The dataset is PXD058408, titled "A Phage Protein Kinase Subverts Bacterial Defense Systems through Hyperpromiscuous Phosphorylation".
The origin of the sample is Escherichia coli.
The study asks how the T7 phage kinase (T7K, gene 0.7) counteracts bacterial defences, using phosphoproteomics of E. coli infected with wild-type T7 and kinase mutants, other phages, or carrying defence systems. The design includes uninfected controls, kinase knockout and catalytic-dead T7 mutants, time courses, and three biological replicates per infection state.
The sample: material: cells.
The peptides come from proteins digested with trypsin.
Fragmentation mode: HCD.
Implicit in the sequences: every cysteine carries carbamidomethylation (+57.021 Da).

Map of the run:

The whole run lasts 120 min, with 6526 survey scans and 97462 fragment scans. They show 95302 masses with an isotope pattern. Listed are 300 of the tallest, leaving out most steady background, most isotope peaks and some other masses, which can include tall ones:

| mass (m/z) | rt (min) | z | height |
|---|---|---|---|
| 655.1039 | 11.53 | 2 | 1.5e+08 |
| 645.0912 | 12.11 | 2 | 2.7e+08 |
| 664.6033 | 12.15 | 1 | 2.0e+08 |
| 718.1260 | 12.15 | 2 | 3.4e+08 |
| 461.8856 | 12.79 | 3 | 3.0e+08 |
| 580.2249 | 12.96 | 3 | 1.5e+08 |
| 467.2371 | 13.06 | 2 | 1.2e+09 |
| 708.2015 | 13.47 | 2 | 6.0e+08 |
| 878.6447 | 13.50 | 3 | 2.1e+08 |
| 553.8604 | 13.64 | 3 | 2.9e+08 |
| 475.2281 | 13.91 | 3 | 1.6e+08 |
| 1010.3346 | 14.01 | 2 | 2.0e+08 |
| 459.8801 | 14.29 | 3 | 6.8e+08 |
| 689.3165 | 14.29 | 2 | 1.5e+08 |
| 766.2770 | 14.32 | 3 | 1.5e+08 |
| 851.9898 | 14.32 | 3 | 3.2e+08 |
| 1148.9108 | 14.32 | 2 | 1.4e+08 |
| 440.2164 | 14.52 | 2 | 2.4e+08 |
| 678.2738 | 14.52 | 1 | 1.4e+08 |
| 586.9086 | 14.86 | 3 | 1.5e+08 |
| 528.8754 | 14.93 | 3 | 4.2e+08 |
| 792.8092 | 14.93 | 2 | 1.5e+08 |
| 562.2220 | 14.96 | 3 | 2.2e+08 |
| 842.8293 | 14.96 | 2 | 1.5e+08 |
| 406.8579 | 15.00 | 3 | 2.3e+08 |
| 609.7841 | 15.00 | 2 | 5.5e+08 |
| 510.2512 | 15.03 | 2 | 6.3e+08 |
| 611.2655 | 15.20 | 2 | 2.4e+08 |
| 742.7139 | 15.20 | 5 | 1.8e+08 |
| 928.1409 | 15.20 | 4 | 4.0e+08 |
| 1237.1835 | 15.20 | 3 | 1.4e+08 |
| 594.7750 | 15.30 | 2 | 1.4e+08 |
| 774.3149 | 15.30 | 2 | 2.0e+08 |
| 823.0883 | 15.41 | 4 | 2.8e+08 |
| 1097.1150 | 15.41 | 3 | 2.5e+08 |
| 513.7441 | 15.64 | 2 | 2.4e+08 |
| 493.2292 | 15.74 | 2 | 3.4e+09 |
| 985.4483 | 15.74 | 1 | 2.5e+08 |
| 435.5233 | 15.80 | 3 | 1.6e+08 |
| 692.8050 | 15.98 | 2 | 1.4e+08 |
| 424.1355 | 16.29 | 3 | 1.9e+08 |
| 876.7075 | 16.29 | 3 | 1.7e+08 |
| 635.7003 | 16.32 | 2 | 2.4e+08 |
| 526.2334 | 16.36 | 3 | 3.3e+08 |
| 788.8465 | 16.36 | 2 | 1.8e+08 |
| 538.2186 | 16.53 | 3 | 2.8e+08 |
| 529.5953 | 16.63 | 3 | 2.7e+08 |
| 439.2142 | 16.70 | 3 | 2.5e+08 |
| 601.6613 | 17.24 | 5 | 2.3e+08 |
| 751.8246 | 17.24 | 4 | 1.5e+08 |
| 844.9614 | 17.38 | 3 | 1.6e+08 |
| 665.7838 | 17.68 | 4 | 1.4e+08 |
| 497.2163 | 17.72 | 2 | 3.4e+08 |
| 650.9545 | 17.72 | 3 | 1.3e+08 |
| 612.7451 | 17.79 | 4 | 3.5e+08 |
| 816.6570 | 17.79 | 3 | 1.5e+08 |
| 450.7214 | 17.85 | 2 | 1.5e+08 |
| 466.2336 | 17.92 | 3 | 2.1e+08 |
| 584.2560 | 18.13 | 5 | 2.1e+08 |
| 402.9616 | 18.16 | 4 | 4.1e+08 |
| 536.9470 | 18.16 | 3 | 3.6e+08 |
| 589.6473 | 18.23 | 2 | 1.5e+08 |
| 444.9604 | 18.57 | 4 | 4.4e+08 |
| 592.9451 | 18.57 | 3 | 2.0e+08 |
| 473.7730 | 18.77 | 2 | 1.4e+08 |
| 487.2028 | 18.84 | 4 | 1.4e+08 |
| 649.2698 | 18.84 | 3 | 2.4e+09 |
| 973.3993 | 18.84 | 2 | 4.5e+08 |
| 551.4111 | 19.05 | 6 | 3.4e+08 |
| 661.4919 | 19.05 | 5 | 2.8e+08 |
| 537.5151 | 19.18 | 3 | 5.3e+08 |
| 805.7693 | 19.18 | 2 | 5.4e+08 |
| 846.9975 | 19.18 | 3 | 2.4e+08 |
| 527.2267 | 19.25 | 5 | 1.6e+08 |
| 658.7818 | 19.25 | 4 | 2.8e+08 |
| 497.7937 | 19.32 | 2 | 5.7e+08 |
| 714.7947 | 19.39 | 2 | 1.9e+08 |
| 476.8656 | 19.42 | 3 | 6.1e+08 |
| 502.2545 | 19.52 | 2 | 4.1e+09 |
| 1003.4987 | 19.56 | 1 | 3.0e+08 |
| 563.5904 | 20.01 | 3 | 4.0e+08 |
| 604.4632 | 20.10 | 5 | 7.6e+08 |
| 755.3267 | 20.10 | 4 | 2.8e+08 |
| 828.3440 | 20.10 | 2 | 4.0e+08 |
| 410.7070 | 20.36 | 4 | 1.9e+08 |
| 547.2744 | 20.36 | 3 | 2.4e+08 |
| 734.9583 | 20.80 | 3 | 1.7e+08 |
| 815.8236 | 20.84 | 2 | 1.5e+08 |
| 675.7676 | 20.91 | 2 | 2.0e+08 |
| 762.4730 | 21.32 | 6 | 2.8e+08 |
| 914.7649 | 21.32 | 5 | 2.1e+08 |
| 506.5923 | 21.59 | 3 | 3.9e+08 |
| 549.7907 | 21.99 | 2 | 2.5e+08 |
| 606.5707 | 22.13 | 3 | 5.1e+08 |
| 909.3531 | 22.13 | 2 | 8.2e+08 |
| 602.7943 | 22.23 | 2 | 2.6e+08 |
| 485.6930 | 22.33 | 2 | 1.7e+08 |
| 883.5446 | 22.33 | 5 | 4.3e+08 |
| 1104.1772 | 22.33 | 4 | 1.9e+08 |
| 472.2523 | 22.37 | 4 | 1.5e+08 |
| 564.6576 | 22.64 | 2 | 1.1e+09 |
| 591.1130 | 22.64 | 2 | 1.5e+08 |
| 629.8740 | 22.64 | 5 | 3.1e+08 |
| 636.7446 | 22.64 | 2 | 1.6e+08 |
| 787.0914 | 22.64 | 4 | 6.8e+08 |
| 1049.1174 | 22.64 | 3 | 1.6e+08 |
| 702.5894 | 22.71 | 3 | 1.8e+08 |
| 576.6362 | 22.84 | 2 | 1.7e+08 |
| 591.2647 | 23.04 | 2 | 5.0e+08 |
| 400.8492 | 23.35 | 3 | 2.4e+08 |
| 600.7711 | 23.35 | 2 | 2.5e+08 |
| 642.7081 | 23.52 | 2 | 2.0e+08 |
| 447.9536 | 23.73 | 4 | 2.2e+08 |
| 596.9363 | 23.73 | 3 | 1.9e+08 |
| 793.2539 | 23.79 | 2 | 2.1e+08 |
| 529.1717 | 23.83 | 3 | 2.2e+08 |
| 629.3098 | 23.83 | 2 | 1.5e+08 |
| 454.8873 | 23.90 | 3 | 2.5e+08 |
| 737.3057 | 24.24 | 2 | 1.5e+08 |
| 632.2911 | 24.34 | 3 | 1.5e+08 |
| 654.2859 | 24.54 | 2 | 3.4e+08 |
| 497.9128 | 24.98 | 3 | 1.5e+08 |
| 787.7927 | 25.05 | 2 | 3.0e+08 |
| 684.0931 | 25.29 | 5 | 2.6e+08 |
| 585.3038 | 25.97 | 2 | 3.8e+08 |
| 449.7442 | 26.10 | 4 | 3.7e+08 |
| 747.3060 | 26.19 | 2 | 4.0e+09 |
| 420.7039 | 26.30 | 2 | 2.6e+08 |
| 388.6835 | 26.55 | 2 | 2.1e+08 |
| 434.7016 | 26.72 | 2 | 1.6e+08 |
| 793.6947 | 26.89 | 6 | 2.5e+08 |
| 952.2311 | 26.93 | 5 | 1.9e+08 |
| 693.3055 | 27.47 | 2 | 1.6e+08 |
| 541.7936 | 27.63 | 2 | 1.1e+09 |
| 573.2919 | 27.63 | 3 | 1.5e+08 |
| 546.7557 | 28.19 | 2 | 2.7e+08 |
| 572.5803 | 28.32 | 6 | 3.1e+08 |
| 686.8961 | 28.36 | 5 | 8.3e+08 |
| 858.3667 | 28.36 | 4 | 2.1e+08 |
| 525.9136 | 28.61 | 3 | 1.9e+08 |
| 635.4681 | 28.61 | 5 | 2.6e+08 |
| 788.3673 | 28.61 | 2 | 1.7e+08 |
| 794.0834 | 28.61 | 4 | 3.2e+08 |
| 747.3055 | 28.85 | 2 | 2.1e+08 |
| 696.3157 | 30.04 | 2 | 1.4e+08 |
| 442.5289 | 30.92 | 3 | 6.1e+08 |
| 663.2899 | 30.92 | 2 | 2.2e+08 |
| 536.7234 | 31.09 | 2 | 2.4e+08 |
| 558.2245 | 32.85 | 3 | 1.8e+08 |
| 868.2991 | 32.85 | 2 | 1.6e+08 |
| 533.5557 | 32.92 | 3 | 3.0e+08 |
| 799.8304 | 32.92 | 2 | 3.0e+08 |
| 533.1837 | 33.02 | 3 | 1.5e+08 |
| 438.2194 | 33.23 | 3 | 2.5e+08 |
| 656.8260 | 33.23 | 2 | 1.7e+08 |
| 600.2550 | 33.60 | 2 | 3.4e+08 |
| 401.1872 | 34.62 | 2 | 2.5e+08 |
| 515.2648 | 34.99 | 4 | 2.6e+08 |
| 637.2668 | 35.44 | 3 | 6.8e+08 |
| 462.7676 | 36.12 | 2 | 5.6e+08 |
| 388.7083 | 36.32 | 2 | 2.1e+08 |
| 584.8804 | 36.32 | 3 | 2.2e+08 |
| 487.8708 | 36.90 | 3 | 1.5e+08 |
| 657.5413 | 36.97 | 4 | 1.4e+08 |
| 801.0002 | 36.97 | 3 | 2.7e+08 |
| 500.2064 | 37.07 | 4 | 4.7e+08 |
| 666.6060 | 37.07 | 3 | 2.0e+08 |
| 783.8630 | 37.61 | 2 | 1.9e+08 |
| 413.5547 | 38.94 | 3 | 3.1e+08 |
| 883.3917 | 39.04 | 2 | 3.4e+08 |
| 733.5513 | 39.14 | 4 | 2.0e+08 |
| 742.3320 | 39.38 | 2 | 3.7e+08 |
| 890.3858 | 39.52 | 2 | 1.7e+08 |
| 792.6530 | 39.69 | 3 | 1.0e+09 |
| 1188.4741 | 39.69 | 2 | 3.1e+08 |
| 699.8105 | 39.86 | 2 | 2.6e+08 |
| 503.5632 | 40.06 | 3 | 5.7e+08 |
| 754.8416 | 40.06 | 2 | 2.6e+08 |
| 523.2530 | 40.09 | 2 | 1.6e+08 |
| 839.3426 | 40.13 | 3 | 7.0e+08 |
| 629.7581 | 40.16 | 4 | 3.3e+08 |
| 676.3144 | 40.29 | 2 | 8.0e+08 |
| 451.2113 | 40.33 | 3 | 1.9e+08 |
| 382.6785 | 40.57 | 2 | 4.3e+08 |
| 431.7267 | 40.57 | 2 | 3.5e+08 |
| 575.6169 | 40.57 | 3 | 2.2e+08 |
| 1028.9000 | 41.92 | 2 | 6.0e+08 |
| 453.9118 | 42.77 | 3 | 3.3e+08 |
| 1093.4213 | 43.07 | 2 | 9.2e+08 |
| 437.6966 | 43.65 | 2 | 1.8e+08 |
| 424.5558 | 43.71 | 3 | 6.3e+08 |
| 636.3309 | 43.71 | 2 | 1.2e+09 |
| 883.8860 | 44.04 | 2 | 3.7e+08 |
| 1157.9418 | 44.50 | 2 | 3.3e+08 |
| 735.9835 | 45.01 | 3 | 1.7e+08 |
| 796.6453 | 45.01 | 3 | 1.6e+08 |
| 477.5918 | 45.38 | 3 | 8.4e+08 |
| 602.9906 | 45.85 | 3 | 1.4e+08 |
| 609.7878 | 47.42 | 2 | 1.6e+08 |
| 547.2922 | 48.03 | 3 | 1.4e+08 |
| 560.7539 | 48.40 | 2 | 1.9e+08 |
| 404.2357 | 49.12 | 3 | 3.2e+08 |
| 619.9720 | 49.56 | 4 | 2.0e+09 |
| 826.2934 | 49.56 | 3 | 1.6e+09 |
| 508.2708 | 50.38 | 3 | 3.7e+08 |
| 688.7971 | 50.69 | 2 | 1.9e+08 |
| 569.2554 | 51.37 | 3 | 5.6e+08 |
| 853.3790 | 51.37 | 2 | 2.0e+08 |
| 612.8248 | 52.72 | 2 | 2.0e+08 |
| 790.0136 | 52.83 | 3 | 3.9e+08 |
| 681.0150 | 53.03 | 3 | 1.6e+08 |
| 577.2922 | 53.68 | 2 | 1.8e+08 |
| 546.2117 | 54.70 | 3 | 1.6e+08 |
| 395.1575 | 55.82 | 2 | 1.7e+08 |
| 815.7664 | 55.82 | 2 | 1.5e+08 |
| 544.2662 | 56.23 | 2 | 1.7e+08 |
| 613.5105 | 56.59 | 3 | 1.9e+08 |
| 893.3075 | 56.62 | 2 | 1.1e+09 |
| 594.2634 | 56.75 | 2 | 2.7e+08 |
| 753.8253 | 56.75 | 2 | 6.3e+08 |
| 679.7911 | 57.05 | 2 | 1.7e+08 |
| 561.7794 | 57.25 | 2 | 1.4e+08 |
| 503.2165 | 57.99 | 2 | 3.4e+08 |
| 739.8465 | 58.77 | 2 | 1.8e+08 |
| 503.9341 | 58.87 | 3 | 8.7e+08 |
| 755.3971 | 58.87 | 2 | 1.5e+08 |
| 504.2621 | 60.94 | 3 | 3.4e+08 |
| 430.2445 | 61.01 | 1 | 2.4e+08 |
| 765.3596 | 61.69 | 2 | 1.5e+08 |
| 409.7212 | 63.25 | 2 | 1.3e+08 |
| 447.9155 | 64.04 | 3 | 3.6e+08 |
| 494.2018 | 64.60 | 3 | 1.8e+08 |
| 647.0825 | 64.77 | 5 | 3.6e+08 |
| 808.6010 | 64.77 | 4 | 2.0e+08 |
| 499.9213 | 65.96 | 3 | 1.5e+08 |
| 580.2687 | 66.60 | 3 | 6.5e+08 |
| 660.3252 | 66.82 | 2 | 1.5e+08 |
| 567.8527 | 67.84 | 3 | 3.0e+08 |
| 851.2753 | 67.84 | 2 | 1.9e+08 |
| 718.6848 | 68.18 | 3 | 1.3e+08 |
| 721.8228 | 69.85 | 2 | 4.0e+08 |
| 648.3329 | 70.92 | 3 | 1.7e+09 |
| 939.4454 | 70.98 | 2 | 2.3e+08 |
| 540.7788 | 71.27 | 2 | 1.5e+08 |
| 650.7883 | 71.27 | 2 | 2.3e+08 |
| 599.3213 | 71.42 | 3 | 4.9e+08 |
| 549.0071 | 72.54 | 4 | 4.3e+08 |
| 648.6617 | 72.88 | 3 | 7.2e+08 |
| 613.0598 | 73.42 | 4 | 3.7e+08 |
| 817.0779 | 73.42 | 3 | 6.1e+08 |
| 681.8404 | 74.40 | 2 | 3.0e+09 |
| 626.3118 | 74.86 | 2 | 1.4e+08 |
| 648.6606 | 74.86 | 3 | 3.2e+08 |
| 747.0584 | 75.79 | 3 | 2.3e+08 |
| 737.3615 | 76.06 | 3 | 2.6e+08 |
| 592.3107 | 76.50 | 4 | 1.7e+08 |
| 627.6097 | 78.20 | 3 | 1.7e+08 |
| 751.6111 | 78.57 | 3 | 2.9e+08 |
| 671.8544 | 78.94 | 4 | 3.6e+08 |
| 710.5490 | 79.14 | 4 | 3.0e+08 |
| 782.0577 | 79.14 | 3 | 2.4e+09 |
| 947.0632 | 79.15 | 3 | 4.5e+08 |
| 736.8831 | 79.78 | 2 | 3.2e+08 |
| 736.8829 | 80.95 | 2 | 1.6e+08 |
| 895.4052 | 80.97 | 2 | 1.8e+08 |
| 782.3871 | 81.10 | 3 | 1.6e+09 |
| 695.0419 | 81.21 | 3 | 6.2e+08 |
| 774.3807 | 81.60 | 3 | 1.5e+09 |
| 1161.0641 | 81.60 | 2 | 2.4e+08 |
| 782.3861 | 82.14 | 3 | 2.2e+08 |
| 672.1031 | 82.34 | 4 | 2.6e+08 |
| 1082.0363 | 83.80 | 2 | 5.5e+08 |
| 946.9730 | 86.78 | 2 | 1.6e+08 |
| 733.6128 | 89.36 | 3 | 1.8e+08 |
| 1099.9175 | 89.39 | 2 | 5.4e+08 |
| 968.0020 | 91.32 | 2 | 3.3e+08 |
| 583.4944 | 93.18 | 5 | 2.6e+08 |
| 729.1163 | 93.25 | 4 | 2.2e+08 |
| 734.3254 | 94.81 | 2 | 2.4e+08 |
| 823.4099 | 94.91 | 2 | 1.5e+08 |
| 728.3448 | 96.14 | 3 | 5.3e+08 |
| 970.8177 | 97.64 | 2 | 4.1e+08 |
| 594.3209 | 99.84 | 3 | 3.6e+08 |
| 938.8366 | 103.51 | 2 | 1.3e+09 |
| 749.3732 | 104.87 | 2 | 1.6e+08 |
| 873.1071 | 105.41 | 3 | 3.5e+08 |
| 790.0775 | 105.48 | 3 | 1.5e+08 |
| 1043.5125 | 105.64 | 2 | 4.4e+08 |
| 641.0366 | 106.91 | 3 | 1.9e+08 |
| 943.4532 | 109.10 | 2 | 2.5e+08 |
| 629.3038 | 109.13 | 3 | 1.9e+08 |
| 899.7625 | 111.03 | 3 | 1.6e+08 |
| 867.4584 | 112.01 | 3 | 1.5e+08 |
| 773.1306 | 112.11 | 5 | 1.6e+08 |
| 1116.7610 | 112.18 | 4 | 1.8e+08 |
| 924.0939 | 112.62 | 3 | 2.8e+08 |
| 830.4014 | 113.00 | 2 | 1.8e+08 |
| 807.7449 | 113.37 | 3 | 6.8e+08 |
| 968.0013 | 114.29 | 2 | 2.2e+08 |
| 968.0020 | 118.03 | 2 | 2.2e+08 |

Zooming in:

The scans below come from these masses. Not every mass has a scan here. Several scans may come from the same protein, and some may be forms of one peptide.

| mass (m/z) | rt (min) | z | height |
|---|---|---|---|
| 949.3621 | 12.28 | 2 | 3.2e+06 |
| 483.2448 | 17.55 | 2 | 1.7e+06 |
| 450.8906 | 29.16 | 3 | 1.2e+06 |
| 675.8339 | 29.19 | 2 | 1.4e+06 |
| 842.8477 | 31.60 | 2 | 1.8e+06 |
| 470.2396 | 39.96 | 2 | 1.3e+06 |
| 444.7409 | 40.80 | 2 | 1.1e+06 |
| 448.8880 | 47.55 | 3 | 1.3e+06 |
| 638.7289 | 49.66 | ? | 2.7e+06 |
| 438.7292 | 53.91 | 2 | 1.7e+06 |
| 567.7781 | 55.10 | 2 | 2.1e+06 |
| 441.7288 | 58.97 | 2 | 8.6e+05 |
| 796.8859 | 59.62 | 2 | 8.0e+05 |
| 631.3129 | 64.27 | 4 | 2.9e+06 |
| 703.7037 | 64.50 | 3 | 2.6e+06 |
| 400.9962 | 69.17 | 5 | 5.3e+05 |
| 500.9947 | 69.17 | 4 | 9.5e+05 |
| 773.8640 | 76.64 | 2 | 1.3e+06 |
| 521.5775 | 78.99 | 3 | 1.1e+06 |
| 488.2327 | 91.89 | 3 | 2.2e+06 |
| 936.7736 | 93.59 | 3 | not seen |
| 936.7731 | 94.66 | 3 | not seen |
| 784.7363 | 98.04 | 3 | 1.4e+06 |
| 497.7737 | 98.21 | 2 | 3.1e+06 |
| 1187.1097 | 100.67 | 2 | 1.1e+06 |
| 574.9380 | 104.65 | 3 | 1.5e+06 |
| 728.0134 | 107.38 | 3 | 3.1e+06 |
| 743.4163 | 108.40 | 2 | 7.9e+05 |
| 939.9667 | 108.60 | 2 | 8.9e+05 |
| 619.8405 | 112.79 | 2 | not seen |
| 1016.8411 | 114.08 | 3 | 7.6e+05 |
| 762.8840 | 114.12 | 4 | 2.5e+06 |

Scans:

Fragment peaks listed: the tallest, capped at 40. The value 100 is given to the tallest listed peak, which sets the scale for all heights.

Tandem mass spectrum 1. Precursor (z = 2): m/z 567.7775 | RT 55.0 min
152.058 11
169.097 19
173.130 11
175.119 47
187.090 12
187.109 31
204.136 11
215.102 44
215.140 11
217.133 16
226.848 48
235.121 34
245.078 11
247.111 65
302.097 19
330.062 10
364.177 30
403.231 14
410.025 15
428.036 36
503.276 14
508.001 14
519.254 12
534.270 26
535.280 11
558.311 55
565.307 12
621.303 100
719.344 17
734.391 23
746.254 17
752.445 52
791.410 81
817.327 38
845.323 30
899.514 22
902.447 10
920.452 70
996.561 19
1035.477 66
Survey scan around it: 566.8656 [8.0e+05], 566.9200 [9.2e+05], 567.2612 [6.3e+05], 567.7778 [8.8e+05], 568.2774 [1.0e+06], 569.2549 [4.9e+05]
Leading candidate: VDEGLSMVER (99%)
Matched peaks: 175.119 is y1 | 187.109 is a2 | 215.102 is b2 | 245.078 is int(DE) | 302.097 is int(DEG) | 403.231 is y3 | 534.270 is y4 | 621.303 is y5 | 734.391 is y6 | 791.410 is y7 | 902.447 is y8-H2O | 920.452 is y8 | 1035.477 is y9

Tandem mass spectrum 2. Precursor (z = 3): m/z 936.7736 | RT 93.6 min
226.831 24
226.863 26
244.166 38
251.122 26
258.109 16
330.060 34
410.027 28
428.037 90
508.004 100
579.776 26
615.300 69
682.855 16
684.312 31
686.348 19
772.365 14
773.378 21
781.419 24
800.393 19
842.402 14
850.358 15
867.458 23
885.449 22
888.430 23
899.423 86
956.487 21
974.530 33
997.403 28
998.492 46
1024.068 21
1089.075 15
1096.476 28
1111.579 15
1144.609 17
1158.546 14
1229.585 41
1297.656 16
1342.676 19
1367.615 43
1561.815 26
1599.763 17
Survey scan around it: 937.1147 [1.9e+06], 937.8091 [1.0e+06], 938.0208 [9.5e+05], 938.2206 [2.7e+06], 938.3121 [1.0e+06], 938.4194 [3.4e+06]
Leading candidate: LTHYEQLASDALAGEIVGS(+79.97)SAGGEQPK (95%)
Source protein: Toxin YjjJ (yjjJ, P39410)
Matched peaks: 244.166 is y2 | 258.109 is int(EQ) | 579.776 is b10++ | 686.348 is y7 | 772.365 is b6 | 773.378 is y8 | 800.393 is b15++ | 842.402 is y9-H3PO4 | 885.449 is b7 | 899.423 is y10-H3PO4 | 956.487 is b8 | 997.403 is y10 | 998.492 is y11-H3PO4 | 1096.476 is y11 | 1111.579 is y12-H3PO4 | 1158.546 is b10 | 1229.585 is b11 | 1297.656 is y14-H3PO4 | 1342.676 is b12 | 1599.763 is b15

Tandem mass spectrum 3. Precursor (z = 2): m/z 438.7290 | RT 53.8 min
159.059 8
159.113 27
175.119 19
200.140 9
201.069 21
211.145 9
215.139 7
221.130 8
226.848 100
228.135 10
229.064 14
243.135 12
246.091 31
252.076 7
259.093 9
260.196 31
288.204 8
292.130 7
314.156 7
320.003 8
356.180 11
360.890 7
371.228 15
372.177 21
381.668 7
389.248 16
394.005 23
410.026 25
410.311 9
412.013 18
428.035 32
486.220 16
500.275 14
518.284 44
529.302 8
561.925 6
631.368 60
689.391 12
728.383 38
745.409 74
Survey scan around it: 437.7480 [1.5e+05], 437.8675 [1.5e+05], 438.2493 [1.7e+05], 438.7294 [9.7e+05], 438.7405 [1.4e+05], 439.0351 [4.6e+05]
Leading candidate: MNIEELK (99%)
Source protein: Protein GnsA (gnsA, P0AC92)
Matched peaks: 229.064 is b2-NH3 | 246.091 is b2 | 260.196 is y2 | 371.228 is y3-H2O | 372.177 is int(IEE) | 486.220 is int(NIEE) | 500.275 is y4-H2O | 518.284 is y4 | 631.368 is y5 | 728.383 is y6-NH3 | 745.409 is y6

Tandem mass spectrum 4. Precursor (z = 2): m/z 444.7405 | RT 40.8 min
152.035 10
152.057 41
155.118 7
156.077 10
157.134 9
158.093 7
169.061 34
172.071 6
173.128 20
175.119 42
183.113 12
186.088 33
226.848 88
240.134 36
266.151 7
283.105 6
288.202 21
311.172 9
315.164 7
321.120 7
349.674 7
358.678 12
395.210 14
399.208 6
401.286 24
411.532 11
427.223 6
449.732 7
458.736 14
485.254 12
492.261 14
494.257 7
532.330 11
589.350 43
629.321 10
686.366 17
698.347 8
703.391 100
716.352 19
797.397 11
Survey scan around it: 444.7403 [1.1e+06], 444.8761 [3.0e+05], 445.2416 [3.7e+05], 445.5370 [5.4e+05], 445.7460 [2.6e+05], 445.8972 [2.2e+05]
Leading candidate: GQNGMLLR (99%)
Source protein: Poly(A) polymerase I (pcnB, P0ABF3)
Matched peaks: 158.093 is a2 | 169.061 is b2-NH3 | 172.071 is int(NG) | 175.119 is y1 | 186.088 is b2 | 283.105 is b3-NH3 | 288.202 is y2 | 401.286 is y3 | 532.330 is y4 | 589.350 is y5 | 686.366 is y6-NH3 | 703.391 is y6

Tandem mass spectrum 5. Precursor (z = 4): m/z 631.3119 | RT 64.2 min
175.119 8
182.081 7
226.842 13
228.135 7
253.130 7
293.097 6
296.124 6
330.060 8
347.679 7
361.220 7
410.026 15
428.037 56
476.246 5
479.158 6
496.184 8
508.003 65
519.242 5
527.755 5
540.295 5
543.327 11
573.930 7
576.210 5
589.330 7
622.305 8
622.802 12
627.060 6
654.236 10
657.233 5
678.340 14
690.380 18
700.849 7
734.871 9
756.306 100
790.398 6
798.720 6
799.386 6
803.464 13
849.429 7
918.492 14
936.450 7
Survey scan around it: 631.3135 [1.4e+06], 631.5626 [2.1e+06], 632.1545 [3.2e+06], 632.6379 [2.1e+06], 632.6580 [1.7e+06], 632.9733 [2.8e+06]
Leading candidate: KLEEHGMTQLGENHDITLDVSR (99%)
Source protein: NADPH-dependent aldehyde reductase YqhD (yqhD, Q46856)
Matched peaks: 175.119 is y1 | 347.679 is b6++ | 361.220 is y3 | 476.246 is y4 | 519.242 is b9-NH3++ | 527.755 is b9++ | 573.930 is b15+++ | 589.330 is y5 | 627.060 is precursor-NH3++++ | 678.340 is y12++ | 690.380 is y6 | 734.871 is y13++ | 790.398 is y14-NH3++ | 798.720 is y21+++ | 803.464 is y7 | 849.429 is y15++ | 918.492 is y8

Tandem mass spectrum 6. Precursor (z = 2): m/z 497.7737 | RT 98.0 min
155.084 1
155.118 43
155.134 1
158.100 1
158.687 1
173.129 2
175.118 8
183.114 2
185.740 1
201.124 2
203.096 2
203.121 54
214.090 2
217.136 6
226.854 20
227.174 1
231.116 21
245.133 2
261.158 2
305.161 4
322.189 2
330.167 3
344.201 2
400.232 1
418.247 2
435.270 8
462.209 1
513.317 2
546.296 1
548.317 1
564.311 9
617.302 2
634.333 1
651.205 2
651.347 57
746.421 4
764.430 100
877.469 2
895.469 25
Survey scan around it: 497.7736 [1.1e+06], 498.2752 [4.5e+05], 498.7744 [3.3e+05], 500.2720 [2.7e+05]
Leading candidate: VMLSELFR (99%)
Source protein: NADH-quinone oxidoreductase subunit C/D (nuoC, Q8XCW9)
Matched peaks: 173.129 is int(LS-CO) | 175.118 is y1 | 183.114 is int(LS-H2O) | 201.124 is int(LS) | 203.121 is a2 | 217.136 is int(ML-CO) | 231.116 is b2 | 245.133 is int(ML) | 261.158 is int(LF) | 305.161 is y2-NH3 | 322.189 is y2 | 330.167 is int(LSE) | 344.201 is b3 | 418.247 is y3-NH3 | 435.270 is y3 | 546.296 is y4-H2O | 564.311 is y4 | 651.347 is y5 | 746.421 is y6-H2O | 764.430 is y6 | 877.469 is y7-H2O | 895.469 is y7

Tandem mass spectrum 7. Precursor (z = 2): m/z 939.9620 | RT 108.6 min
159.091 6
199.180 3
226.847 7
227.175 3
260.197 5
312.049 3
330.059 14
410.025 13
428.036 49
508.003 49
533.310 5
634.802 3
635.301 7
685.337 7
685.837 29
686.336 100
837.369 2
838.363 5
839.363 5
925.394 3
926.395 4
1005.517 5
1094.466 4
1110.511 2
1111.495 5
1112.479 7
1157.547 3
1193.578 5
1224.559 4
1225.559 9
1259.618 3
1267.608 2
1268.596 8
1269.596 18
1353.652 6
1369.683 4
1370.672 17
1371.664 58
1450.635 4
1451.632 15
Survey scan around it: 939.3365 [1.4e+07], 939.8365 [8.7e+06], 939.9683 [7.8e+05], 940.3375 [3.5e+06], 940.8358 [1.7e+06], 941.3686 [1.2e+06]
Leading candidate: QAQINGLEMAFLSAEEK (60%); alternatively something unlisted (40%)
Source protein: Adenosine deaminase (add, P22333), if the peptide is right
Matched peaks: 1267.608 is y11

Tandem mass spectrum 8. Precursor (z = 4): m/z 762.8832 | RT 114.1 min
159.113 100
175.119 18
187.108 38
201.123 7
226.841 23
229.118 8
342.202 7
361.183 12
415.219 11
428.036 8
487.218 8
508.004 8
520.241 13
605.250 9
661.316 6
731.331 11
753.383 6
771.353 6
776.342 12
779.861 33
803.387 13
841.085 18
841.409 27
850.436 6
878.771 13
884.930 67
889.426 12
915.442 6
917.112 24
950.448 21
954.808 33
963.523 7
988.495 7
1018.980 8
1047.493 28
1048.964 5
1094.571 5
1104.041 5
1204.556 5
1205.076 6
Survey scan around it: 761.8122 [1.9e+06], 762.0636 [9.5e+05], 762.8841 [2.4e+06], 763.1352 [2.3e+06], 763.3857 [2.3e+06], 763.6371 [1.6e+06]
Leading candidate: SVLDILNSIGHMPLPPYIDRPDEDADR (99%)
Source protein: S-adenosylmethionine:tRNA ribosyltransferase-isomerase (queA, P0A7G0)
Matched peaks: 159.113 is a2 | 175.119 is y1 | 187.108 is b2 | 201.123 is int(SI) | 229.118 is int(LD) | 342.202 is int(LDI) | 361.183 is y3 | 415.219 is b4 | 487.218 is y8++ | 520.241 is y13+++ | 605.250 is y5 | 731.331 is y12++ | 771.353 is y13-NH3++ | 779.861 is y13++ | 803.387 is y21+++ | 841.085 is y22+++ | 878.771 is y23+++ | 884.930 is y15++ | 917.112 is y24+++ | 950.448 is y16++ | 954.808 is y25+++ | 1018.980 is y17++ | 1047.493 is y18++ | 1104.041 is y19++ | 1204.556 is y21++

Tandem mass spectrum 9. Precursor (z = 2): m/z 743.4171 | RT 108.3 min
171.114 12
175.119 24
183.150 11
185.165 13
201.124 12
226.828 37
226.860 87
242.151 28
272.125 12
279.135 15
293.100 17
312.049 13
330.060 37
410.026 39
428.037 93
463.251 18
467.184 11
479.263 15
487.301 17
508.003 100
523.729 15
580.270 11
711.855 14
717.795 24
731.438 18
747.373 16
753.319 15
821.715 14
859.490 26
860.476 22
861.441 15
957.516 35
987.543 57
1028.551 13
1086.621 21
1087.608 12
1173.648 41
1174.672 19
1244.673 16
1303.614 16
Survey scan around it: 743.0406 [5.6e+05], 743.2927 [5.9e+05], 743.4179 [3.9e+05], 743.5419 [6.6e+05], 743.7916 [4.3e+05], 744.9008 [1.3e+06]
Leading candidate: GALASVQQMIQLAR (99%)
Source protein: Bifunctional protein HldE (hldE, Q7AAQ7)
Matched peaks: 175.119 is y1 | 242.151 is b3 | 487.301 is y4 | 859.490 is y7 | 987.543 is y8 | 1086.621 is y9 | 1173.648 is y10 | 1244.673 is y11

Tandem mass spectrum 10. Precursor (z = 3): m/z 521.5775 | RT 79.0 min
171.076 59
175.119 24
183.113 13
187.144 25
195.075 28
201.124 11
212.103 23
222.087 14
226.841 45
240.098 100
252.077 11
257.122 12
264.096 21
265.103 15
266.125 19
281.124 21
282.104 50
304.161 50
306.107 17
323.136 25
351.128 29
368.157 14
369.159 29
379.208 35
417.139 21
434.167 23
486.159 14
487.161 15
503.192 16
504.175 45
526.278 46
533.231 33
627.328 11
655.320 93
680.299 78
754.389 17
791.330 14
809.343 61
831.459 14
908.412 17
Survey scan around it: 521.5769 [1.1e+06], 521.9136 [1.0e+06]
Leading candidate: HGALFEVEFNDER (99%)
Source protein: S-adenosylmethionine:tRNA ribosyltransferase-isomerase (queA, P0A7G0)
Matched peaks: 175.119 is y1 | 266.125 is b3 | 304.161 is y2 | 379.208 is b4 | 526.278 is b5 | 533.231 is y4 | 627.328 is a6 | 655.320 is b6 | 680.299 is y5 | 754.389 is b7 | 791.330 is y6-H2O | 809.343 is y6 | 908.412 is y7

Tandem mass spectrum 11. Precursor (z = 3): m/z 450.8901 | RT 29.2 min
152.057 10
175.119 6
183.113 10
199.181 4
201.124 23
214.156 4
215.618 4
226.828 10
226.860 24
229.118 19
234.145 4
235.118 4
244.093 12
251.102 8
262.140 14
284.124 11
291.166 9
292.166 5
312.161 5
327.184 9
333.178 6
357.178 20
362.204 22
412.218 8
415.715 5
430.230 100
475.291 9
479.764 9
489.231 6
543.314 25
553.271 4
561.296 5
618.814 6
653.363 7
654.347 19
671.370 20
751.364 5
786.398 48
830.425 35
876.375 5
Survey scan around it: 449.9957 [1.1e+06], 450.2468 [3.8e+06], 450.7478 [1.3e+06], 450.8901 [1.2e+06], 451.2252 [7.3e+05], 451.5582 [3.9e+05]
Leading candidate: GGDYKPEEIAGSK (99%)
Source protein: Bifunctional protein HldE (hldE, Q7AAQ7)
Matched peaks: 234.145 is y2 | 291.166 is y3 | 362.204 is y4 | 415.715 is y8++ | 475.291 is y5 | 479.764 is y9++ | 561.296 is y10++ | 618.814 is y11++ | 830.425 is y8 | 876.375 is b8
Probable second peptide in the scan: LDQLPADK (2+), giving 229.118 is b2 | 262.140 is y2 | 333.178 is y3 | 357.178 is b3 | 430.230 is y4 | 543.314 is y5 | 671.370 is y6 | 786.398 is y7

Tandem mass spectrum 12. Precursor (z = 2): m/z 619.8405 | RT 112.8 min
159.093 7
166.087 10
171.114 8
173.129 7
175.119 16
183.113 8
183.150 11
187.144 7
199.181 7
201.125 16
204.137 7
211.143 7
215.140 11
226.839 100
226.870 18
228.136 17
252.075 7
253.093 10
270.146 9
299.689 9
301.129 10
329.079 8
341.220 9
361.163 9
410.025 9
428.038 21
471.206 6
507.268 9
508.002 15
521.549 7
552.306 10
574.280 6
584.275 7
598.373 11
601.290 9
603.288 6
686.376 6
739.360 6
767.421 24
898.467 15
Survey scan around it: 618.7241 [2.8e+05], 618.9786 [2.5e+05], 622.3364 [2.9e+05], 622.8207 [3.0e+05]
Leading candidate: LNLMFLGQFR (99%)
Matched peaks: 175.119 is y1 | 228.136 is b2 | 341.220 is b3 | 507.268 is y4 | 767.421 is y6 | 898.467 is y7

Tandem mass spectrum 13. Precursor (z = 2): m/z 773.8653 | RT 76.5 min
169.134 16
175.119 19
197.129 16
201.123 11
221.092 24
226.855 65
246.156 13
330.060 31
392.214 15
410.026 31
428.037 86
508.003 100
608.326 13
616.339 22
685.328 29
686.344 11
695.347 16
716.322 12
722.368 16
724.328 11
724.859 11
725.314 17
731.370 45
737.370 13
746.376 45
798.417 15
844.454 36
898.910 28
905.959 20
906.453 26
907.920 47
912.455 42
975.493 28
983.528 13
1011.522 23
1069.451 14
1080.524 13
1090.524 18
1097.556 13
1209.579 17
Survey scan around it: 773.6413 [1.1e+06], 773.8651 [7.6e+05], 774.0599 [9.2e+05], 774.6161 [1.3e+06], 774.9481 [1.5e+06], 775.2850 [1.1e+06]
Leading candidate: LDNNDMIDQLEAR (99%)
Source protein: 4-hydroxy-3-methylbut-2-en-1-yl diphosphate synthase (flavodoxin) (ispG, P62622)
Matched peaks: 175.119 is y1 | 201.123 is a2 | 246.156 is y2 | 616.339 is y5 | 731.370 is y6 | 844.454 is y7 | 975.493 is y8 | 1090.524 is y9

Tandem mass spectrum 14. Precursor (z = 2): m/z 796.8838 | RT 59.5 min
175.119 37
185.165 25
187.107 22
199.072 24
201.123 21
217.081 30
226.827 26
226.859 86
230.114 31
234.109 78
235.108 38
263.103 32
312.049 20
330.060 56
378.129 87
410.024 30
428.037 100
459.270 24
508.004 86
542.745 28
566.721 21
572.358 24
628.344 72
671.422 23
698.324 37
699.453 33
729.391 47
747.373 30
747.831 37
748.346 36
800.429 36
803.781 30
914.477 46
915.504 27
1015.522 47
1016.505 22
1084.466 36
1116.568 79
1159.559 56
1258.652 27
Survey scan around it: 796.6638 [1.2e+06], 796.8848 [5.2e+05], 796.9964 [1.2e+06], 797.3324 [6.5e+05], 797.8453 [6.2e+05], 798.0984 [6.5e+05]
Leading candidate: DFDVTTNATPEQVR (99%)
Source protein: Poly(A) polymerase I (pcnB, P0ABF3)
Matched peaks: 175.119 is y1 | 235.108 is a2 | 263.103 is b2 | 378.129 is b3 | 628.344 is y5 | 729.391 is y6 | 800.429 is y7 | 914.477 is y8 | 1015.522 is y9 | 1116.568 is y10

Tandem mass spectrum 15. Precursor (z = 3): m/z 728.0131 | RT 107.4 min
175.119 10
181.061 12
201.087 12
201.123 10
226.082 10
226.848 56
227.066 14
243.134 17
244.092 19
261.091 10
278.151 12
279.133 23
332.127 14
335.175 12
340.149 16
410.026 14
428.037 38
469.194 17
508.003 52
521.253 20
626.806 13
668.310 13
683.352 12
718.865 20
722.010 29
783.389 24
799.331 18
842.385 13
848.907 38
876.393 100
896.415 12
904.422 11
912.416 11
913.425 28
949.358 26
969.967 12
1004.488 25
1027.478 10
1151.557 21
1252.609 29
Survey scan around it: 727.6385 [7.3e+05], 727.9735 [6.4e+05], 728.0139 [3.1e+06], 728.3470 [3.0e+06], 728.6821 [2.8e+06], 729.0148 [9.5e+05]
Leading candidate: QDLEMEALTFKPEEWGMK (99%)
Source protein: NADH-quinone oxidoreductase subunit C/D (nuoC, Q8XCW9)
Matched peaks: 201.087 is int(EA) | 226.082 is b2-H2O | 227.066 is b2-NH3 | 243.134 is int(LE) | 244.092 is b2 | 261.091 is int(EM) | 278.151 is y2 | 332.127 is int(MEA) | 335.175 is y3 | 340.149 is b3-NH3 | 469.194 is b4-NH3 | 521.253 is y4 | 626.806 is y10++ | 683.352 is y11++ | 718.865 is y12++ | 722.010 is precursor-H2O+++ | 783.389 is y13++ | 799.331 is b7-H2O | 848.907 is y14++ | 876.393 is y7 | 904.422 is y15-H2O++ | 912.416 is b8-H2O | 913.425 is y15++ | 969.967 is y16++ | 1004.488 is y8 | 1027.478 is y17++ | 1151.557 is y9 | 1252.609 is y10

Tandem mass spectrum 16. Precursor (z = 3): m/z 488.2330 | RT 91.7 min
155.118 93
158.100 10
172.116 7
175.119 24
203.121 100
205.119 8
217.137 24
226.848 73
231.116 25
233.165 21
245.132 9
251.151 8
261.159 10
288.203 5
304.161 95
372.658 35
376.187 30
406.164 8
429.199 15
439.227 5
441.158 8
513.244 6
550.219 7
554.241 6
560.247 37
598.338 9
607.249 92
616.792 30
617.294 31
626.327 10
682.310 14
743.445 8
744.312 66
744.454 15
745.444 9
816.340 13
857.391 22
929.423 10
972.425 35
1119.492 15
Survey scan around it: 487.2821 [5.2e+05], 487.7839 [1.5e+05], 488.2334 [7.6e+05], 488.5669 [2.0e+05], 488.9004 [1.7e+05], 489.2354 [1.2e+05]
Leading candidate: VMLFDLHGMDER (99%)
Source protein: NADH-quinone oxidoreductase subunit C/D (nuoC, Q8XCW9)
Matched peaks: 175.119 is y1 | 203.121 is a2 | 217.137 is int(ML-CO) | 231.116 is b2 | 233.165 is int(LF-CO) | 245.132 is int(ML) | 251.151 is int(LH) | 261.159 is int(LF) | 304.161 is y2 | 372.658 is y6++ | 376.187 is int(LFD) | 429.199 is y7++ | 441.158 is int(HGMD) | 513.244 is int(FDLH) | 560.247 is y9++ | 607.249 is y5 | 616.792 is y10++ | 617.294 is y10++ 13C | 682.310 is y11++ | 744.312 is y6 | 857.391 is y7 | 972.425 is y8 | 1119.492 is y9

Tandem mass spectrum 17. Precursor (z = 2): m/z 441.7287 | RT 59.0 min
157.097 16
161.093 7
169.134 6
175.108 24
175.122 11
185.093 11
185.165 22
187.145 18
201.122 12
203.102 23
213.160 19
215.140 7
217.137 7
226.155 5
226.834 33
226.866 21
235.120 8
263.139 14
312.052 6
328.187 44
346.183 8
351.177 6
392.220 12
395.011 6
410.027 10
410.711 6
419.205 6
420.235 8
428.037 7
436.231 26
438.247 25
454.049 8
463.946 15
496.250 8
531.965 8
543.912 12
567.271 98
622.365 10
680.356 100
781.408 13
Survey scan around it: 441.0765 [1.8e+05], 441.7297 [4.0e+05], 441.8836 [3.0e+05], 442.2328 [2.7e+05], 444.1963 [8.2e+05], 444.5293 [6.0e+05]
Leading candidate: TTIMNFR (99%)
Source protein: Transposase InsH for insertion sequence element IS5A (insH1, P0CE49) (or a close relative)
Matched peaks: 175.108 is a2 | 175.122 is y1 | 185.093 is b2-H2O | 187.145 is int(TI-CO) | 203.102 is b2 | 215.140 is int(TI) | 419.205 is y3-NH3 | 436.231 is y3 | 567.271 is y4 | 680.356 is y5 | 781.408 is y6

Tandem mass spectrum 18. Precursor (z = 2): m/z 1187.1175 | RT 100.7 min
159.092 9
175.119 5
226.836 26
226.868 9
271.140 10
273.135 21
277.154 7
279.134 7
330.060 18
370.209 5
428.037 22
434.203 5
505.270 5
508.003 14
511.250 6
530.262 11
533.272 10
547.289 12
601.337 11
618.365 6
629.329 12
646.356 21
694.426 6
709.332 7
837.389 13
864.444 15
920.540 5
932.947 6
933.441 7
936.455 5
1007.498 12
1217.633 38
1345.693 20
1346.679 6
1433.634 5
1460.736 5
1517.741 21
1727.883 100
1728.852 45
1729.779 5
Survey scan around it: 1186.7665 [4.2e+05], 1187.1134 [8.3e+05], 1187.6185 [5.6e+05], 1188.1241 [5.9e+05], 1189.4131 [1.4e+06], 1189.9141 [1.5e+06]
Leading candidate: IYVGNVPIGDGAPIAVQSMTNTR (99%)
Source protein: 4-hydroxy-3-methylbut-2-en-1-yl diphosphate synthase (flavodoxin) (ispG, P62622)
Matched peaks: 175.119 is y1 | 271.140 is int(VGN) | 277.154 is b2 | 370.209 is int(VGNV) | 434.203 is int(YVGN) | 511.250 is int(PIGDGA) | 530.262 is b5-NH3 | 547.289 is b5 | 618.365 is a6 | 629.329 is b6-NH3 | 646.356 is b6 | 709.332 is y6 | 837.389 is y7 | 864.444 is y17++ | 936.455 is y8 | 1007.498 is y9 | 1217.633 is y11 | 1345.693 is y13 | 1517.741 is y15 | 1727.883 is y17

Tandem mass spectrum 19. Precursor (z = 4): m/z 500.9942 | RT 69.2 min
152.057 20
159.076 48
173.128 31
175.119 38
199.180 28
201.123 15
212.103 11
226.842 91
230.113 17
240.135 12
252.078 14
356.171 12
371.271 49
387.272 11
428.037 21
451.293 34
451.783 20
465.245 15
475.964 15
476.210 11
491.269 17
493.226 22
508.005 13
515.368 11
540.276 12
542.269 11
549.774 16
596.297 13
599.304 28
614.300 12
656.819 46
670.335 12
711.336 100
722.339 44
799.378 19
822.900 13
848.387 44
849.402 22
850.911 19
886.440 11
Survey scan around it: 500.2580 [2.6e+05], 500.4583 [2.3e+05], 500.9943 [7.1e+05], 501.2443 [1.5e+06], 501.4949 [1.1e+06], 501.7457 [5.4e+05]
Leading candidate: TGAAGSLMDVLHHPGMNHR (99%)
Source protein: tRNA-specific adenosine deaminase (tadA, Q8XA44)
Matched peaks: 159.076 is b2 | 173.128 is int(SL-CO) | 175.119 is y1 | 201.123 is int(SL) | 212.103 is b3-H2O | 230.113 is b3 | 356.171 is y6++ | 465.245 is int(DVLH) | 493.226 is y8++ | 540.276 is b7-H2O | 549.774 is y9++ | 599.304 is y10++ | 656.819 is y11++ | 711.336 is y6 | 722.339 is y12++ | 848.387 is y7 | 850.911 is y15++ | 886.440 is y16++

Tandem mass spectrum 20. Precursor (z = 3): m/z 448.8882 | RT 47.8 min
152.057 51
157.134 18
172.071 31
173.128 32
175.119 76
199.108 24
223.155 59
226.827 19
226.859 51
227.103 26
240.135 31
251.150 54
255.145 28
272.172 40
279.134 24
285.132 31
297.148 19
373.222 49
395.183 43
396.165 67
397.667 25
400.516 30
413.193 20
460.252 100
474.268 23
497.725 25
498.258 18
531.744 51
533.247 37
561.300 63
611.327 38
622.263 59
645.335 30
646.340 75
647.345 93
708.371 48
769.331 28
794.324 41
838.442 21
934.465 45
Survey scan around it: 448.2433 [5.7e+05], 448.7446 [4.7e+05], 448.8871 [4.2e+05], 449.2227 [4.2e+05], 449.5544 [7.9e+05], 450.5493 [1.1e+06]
Leading candidate: MNNFNLHTPTR (90%)
Source protein: NADPH-dependent aldehyde reductase YqhD (yqhD, Q46856)
Matched peaks: 175.119 is y1 | 373.222 is y3 | 474.268 is y4 | 611.327 is y5

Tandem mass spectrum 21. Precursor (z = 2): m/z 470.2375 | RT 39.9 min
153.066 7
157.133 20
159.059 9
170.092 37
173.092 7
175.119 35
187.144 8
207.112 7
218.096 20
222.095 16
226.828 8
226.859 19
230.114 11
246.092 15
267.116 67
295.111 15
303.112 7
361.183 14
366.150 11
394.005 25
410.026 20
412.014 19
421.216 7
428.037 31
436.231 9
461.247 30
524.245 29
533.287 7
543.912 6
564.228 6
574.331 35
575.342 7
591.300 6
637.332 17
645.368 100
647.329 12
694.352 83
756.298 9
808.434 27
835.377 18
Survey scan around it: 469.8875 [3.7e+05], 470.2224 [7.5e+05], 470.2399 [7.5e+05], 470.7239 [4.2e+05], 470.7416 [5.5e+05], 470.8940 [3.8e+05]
Leading candidate: MYALTQGR (99%)
Source protein: N-acetylglucosamine-6-phosphate deacetylase (nagA, P0AF19)
Matched peaks: 175.119 is y1 | 267.116 is a2 | 295.111 is b2 | 366.150 is b3 | 461.247 is y4 | 574.331 is y5 | 645.368 is y6 | 808.434 is y7

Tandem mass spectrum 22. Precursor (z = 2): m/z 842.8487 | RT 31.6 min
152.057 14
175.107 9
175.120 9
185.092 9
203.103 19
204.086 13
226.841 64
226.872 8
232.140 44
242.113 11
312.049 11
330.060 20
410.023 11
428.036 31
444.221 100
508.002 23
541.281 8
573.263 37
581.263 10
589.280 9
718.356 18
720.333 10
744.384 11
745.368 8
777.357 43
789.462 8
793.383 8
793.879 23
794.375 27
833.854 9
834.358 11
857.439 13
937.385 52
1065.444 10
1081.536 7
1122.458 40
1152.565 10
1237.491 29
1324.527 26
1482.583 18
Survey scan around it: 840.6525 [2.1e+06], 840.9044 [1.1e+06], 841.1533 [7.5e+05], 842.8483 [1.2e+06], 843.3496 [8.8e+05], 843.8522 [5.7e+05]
Leading candidate: TTGTSDGQCGFEPDGR (99%)
Matched peaks: 175.107 is a2 | 175.120 is y1 | 185.092 is b2-H2O | 203.103 is b2 | 232.140 is y2 | 242.113 is b3-H2O | 444.221 is y4 | 573.263 is y5 | 720.333 is y6 | 777.357 is y7 | 937.385 is y8 | 1065.444 is y9 | 1122.458 is y10 | 1237.491 is y11 | 1324.527 is y12 | 1482.583 is y14

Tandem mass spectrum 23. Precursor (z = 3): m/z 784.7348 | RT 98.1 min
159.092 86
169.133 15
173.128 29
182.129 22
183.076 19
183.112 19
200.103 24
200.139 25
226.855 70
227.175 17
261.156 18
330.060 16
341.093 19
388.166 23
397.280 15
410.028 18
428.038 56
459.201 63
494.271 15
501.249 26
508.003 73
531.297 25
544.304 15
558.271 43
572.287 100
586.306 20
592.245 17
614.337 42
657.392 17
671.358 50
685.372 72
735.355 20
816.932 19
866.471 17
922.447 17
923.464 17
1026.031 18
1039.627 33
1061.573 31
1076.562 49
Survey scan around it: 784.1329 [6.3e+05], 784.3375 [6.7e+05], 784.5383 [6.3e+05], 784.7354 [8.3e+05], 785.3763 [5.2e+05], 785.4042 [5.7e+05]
Leading candidate: AQTGDFVTGRPEDISFLQLEK via the M+1 peak (60%); alternatively something unlisted (40%)
Matched peaks: 183.076 is b2-NH3 | 200.103 is b2 | 735.355 is b14-H2O++ | 816.932 is y14++ | 866.471 is y15++ | 1026.031 is y18++ | 1076.562 is y19++

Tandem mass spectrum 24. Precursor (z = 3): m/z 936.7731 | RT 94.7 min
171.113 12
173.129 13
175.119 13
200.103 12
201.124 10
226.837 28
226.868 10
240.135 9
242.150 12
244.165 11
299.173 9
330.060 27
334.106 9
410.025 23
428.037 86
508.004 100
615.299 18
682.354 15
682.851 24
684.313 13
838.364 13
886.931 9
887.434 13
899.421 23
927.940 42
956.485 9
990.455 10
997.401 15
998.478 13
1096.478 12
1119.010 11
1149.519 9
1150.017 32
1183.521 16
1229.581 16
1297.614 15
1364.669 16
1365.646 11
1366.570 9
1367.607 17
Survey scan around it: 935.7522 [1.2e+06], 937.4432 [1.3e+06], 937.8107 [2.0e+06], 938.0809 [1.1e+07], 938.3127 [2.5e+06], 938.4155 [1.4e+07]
Leading candidate: LTHYEQLASDALAGEIVGSS(+79.97)AGGEQPK (45%); alternatively LTHYEQLASDALAGEIVGS(+79.97)SAGGEQPK (45%)
Source protein: Toxin YjjJ (yjjJ, P39410)
Matched peaks (first sequence): 244.165 is y2 | 615.299 is y6 | 899.421 is y10-H3PO4 | 956.485 is b8 | 997.401 is y10 | 998.478 is y11-H3PO4 | 1096.478 is y11 | 1229.581 is b11 | 1297.614 is y25++

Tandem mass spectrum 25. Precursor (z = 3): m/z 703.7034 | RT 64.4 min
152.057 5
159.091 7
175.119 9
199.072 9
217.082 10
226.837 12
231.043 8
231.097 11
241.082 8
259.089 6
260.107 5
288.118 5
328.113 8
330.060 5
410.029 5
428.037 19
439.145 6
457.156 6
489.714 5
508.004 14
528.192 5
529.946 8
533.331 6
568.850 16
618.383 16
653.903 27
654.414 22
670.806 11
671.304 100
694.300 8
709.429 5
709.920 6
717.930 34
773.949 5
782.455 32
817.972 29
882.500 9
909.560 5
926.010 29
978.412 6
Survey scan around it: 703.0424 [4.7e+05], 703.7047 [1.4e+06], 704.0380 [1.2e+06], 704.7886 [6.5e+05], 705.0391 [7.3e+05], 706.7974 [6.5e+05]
Leading candidate: EESEAEQAVARPQVTVIPR (99%)
Source protein: Poly(A) polymerase I (pcnB, P0ABF3)
Matched peaks: 175.119 is y1 | 199.072 is int(ES-H2O) | 217.082 is int(ES) | 231.097 is a2 | 241.082 is b2-H2O | 288.118 is int(SEA) | 328.113 is b3-H2O | 457.156 is b4-H2O | 528.192 is b5-H2O | 533.331 is y9++ | 568.850 is y10++ | 618.383 is y11++ | 653.903 is y12++ | 717.930 is y13++ | 782.455 is y14++ | 817.972 is y15++ | 882.500 is y16++ | 909.560 is y8 | 926.010 is y17++

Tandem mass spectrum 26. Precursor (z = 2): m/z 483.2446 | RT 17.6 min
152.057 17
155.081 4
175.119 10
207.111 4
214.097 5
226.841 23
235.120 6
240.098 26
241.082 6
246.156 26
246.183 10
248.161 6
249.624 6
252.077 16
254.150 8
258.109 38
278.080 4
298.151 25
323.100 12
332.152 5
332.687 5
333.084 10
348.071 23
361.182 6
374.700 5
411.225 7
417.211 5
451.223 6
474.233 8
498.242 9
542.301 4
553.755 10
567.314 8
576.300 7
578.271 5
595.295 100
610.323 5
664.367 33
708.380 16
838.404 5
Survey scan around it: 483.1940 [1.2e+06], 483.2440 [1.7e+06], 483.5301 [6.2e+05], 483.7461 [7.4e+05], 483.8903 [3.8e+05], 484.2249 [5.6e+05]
Leading candidate: EQIPHDAR (99%)
Source protein: NADPH-dependent aldehyde reductase YqhD (yqhD, Q46856)
Matched peaks: 175.119 is y1 | 235.120 is int(PH) | 240.098 is b2-H2O | 241.082 is b2-NH3 | 246.156 is y2 | 249.624 is y4++ | 258.109 is b2 | 298.151 is y5++ | 361.182 is y3 | 451.223 is b4-NH3 | 474.233 is precursor-H2O++ | 498.242 is y4 | 578.271 is y5-NH3 | 595.295 is y5 | 708.380 is y6

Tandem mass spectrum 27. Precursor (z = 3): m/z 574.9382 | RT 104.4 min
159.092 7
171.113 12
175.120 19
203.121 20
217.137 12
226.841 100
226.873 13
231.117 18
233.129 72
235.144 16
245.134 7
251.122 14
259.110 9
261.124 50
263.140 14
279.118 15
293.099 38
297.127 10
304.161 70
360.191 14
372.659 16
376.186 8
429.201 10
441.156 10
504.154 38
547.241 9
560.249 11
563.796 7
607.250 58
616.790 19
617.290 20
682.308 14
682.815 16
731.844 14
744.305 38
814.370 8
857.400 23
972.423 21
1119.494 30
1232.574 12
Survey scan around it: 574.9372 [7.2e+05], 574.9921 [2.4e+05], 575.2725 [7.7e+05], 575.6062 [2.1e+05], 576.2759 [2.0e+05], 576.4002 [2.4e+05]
Relative to scan 16, the neutral mass is about 260.12 Da heavier. The peaks in common include scan 16's y6++, y7, y7++, y8, y9, y9++, y10++ and y11++.
Leading candidate: PYVMLFDLHGMDER (99%)
Source protein: NADH-quinone oxidoreductase subunit C/D (nuoC, Q8XCW9)
Matched peaks: 175.120 is y1 | 203.121 is int(VM-CO) | 217.137 is int(ML-CO) | 231.117 is int(VM) | 233.129 is a2 | 235.144 is int(YV-CO) | 245.134 is int(ML) | 261.124 is b2 | 263.140 is int(YV) | 304.161 is y2 | 360.191 is b3 | 372.659 is y6++ | 376.186 is int(LFD) | 429.201 is y7++ | 441.156 is int(HGMD) | 560.249 is y9++ | 607.250 is y5 | 616.790 is y10++ | 617.290 is y10++ 13C | 682.308 is y11++ | 682.815 is y11++ 13C | 731.844 is y12++ | 744.305 is y6 | 857.400 is y7 | 972.423 is y8 | 1119.494 is y9 | 1232.574 is y10

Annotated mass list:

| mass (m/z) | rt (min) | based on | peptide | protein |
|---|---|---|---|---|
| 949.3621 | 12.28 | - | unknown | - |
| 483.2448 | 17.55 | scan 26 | EQIPHDAR | yqhD |
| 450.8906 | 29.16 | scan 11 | GGDYKPEEIAGSK | hldE |
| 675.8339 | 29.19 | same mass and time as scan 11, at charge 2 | GGDYKPEEIAGSK | hldE |
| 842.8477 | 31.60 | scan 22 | TTGTSDGQCGFEPDGR | - |
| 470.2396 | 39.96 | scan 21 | MYALTQGR | nagA |
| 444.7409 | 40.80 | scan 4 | GQNGMLLR | pcnB |
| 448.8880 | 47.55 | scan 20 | MNNFNLHTPTR | yqhD |
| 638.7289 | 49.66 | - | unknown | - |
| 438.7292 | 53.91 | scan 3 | MNIEELK | gnsA |
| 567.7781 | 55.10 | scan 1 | VDEGLSMVER | - |
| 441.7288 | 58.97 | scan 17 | TTIMNFR | insH1 (or a close relative) |
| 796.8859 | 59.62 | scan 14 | DFDVTTNATPEQVR | pcnB |
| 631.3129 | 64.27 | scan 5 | KLEEHGMTQLGENHDITLDVSR | yqhD |
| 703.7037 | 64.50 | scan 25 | EESEAEQAVARPQVTVIPR | pcnB |
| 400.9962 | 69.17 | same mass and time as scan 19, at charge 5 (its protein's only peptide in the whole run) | TGAAGSLMDVLHHPGMNHR | tadA (rests on one peptide) |
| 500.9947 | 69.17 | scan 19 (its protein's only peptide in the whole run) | TGAAGSLMDVLHHPGMNHR | tadA (rests on one peptide) |
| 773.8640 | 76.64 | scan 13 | LDNNDMIDQLEAR | ispG |
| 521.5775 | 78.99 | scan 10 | HGALFEVEFNDER | queA |
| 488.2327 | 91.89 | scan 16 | VMLFDLHGMDER | nuoC |
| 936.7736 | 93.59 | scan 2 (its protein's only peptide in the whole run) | LTHYEQLASDALAGEIVGS(+79.97)SAGGEQPK | yjjJ (rests on one peptide) |
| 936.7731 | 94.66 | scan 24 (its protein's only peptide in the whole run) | LTHYEQLASDALAGEIVGSS(+79.97)AGGEQPK (site uncertain) | yjjJ (rests on one peptide) |
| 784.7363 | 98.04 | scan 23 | AQTGDFVTGRPEDISFLQLEK via the M+1 peak (uncertain) | - |
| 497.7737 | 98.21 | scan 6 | VMLSELFR | nuoC |
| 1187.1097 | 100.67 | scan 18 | IYVGNVPIGDGAPIAVQSMTNTR | ispG |
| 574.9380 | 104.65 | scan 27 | PYVMLFDLHGMDER | nuoC |
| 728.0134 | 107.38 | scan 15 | QDLEMEALTFKPEEWGMK | nuoC |
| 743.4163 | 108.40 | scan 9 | GALASVQQMIQLAR | hldE |
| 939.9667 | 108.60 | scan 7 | QAQINGLEMAFLSAEEK (uncertain) | add, if the peptide is right |
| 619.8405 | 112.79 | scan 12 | LNLMFLGQFR | - |
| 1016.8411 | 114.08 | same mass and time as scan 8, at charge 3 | SVLDILNSIGHMPLPPYIDRPDEDADR | queA |
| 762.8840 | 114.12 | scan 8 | SVLDILNSIGHMPLPPYIDRPDEDADR | queA |

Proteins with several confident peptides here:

- Scans 4, 14 and 25: 3 peptides of Poly(A) polymerase I (pcnB, P0ABF3). These scans cover residues 16-34, 80-93 and 140-147 of its 465 residues.
- Scans 5, 20 and 26: 3 peptides of NADPH-dependent aldehyde reductase YqhD (yqhD, Q46856). These scans cover residues 1-11, 24-31 and 359-380 of its 387 residues.
- Scans 6, 15, 16 and 27: 4 peptides of NADH-quinone oxidoreductase subunit C/D (nuoC, Q8XCW9). These scans cover residues 70-83, 190-207 and 308-315 of its 600 residues.
- Scans 8 and 10: 2 peptides of S-adenosylmethionine:tRNA ribosyltransferase-isomerase (queA, P0A7G0). These scans cover residues 123-162 of its 356 residues.
- Scans 9 and 11: 2 peptides of Bifunctional protein HldE (hldE, Q7AAQ7). These scans cover residues 155-168 and 432-444 of its 477 residues.
- Scans 13 and 18: 2 peptides of 4-hydroxy-3-methylbut-2-en-1-yl diphosphate synthase (flavodoxin) (ispG, P62622). These scans cover residues 15-37 and 339-351 of its 372 residues.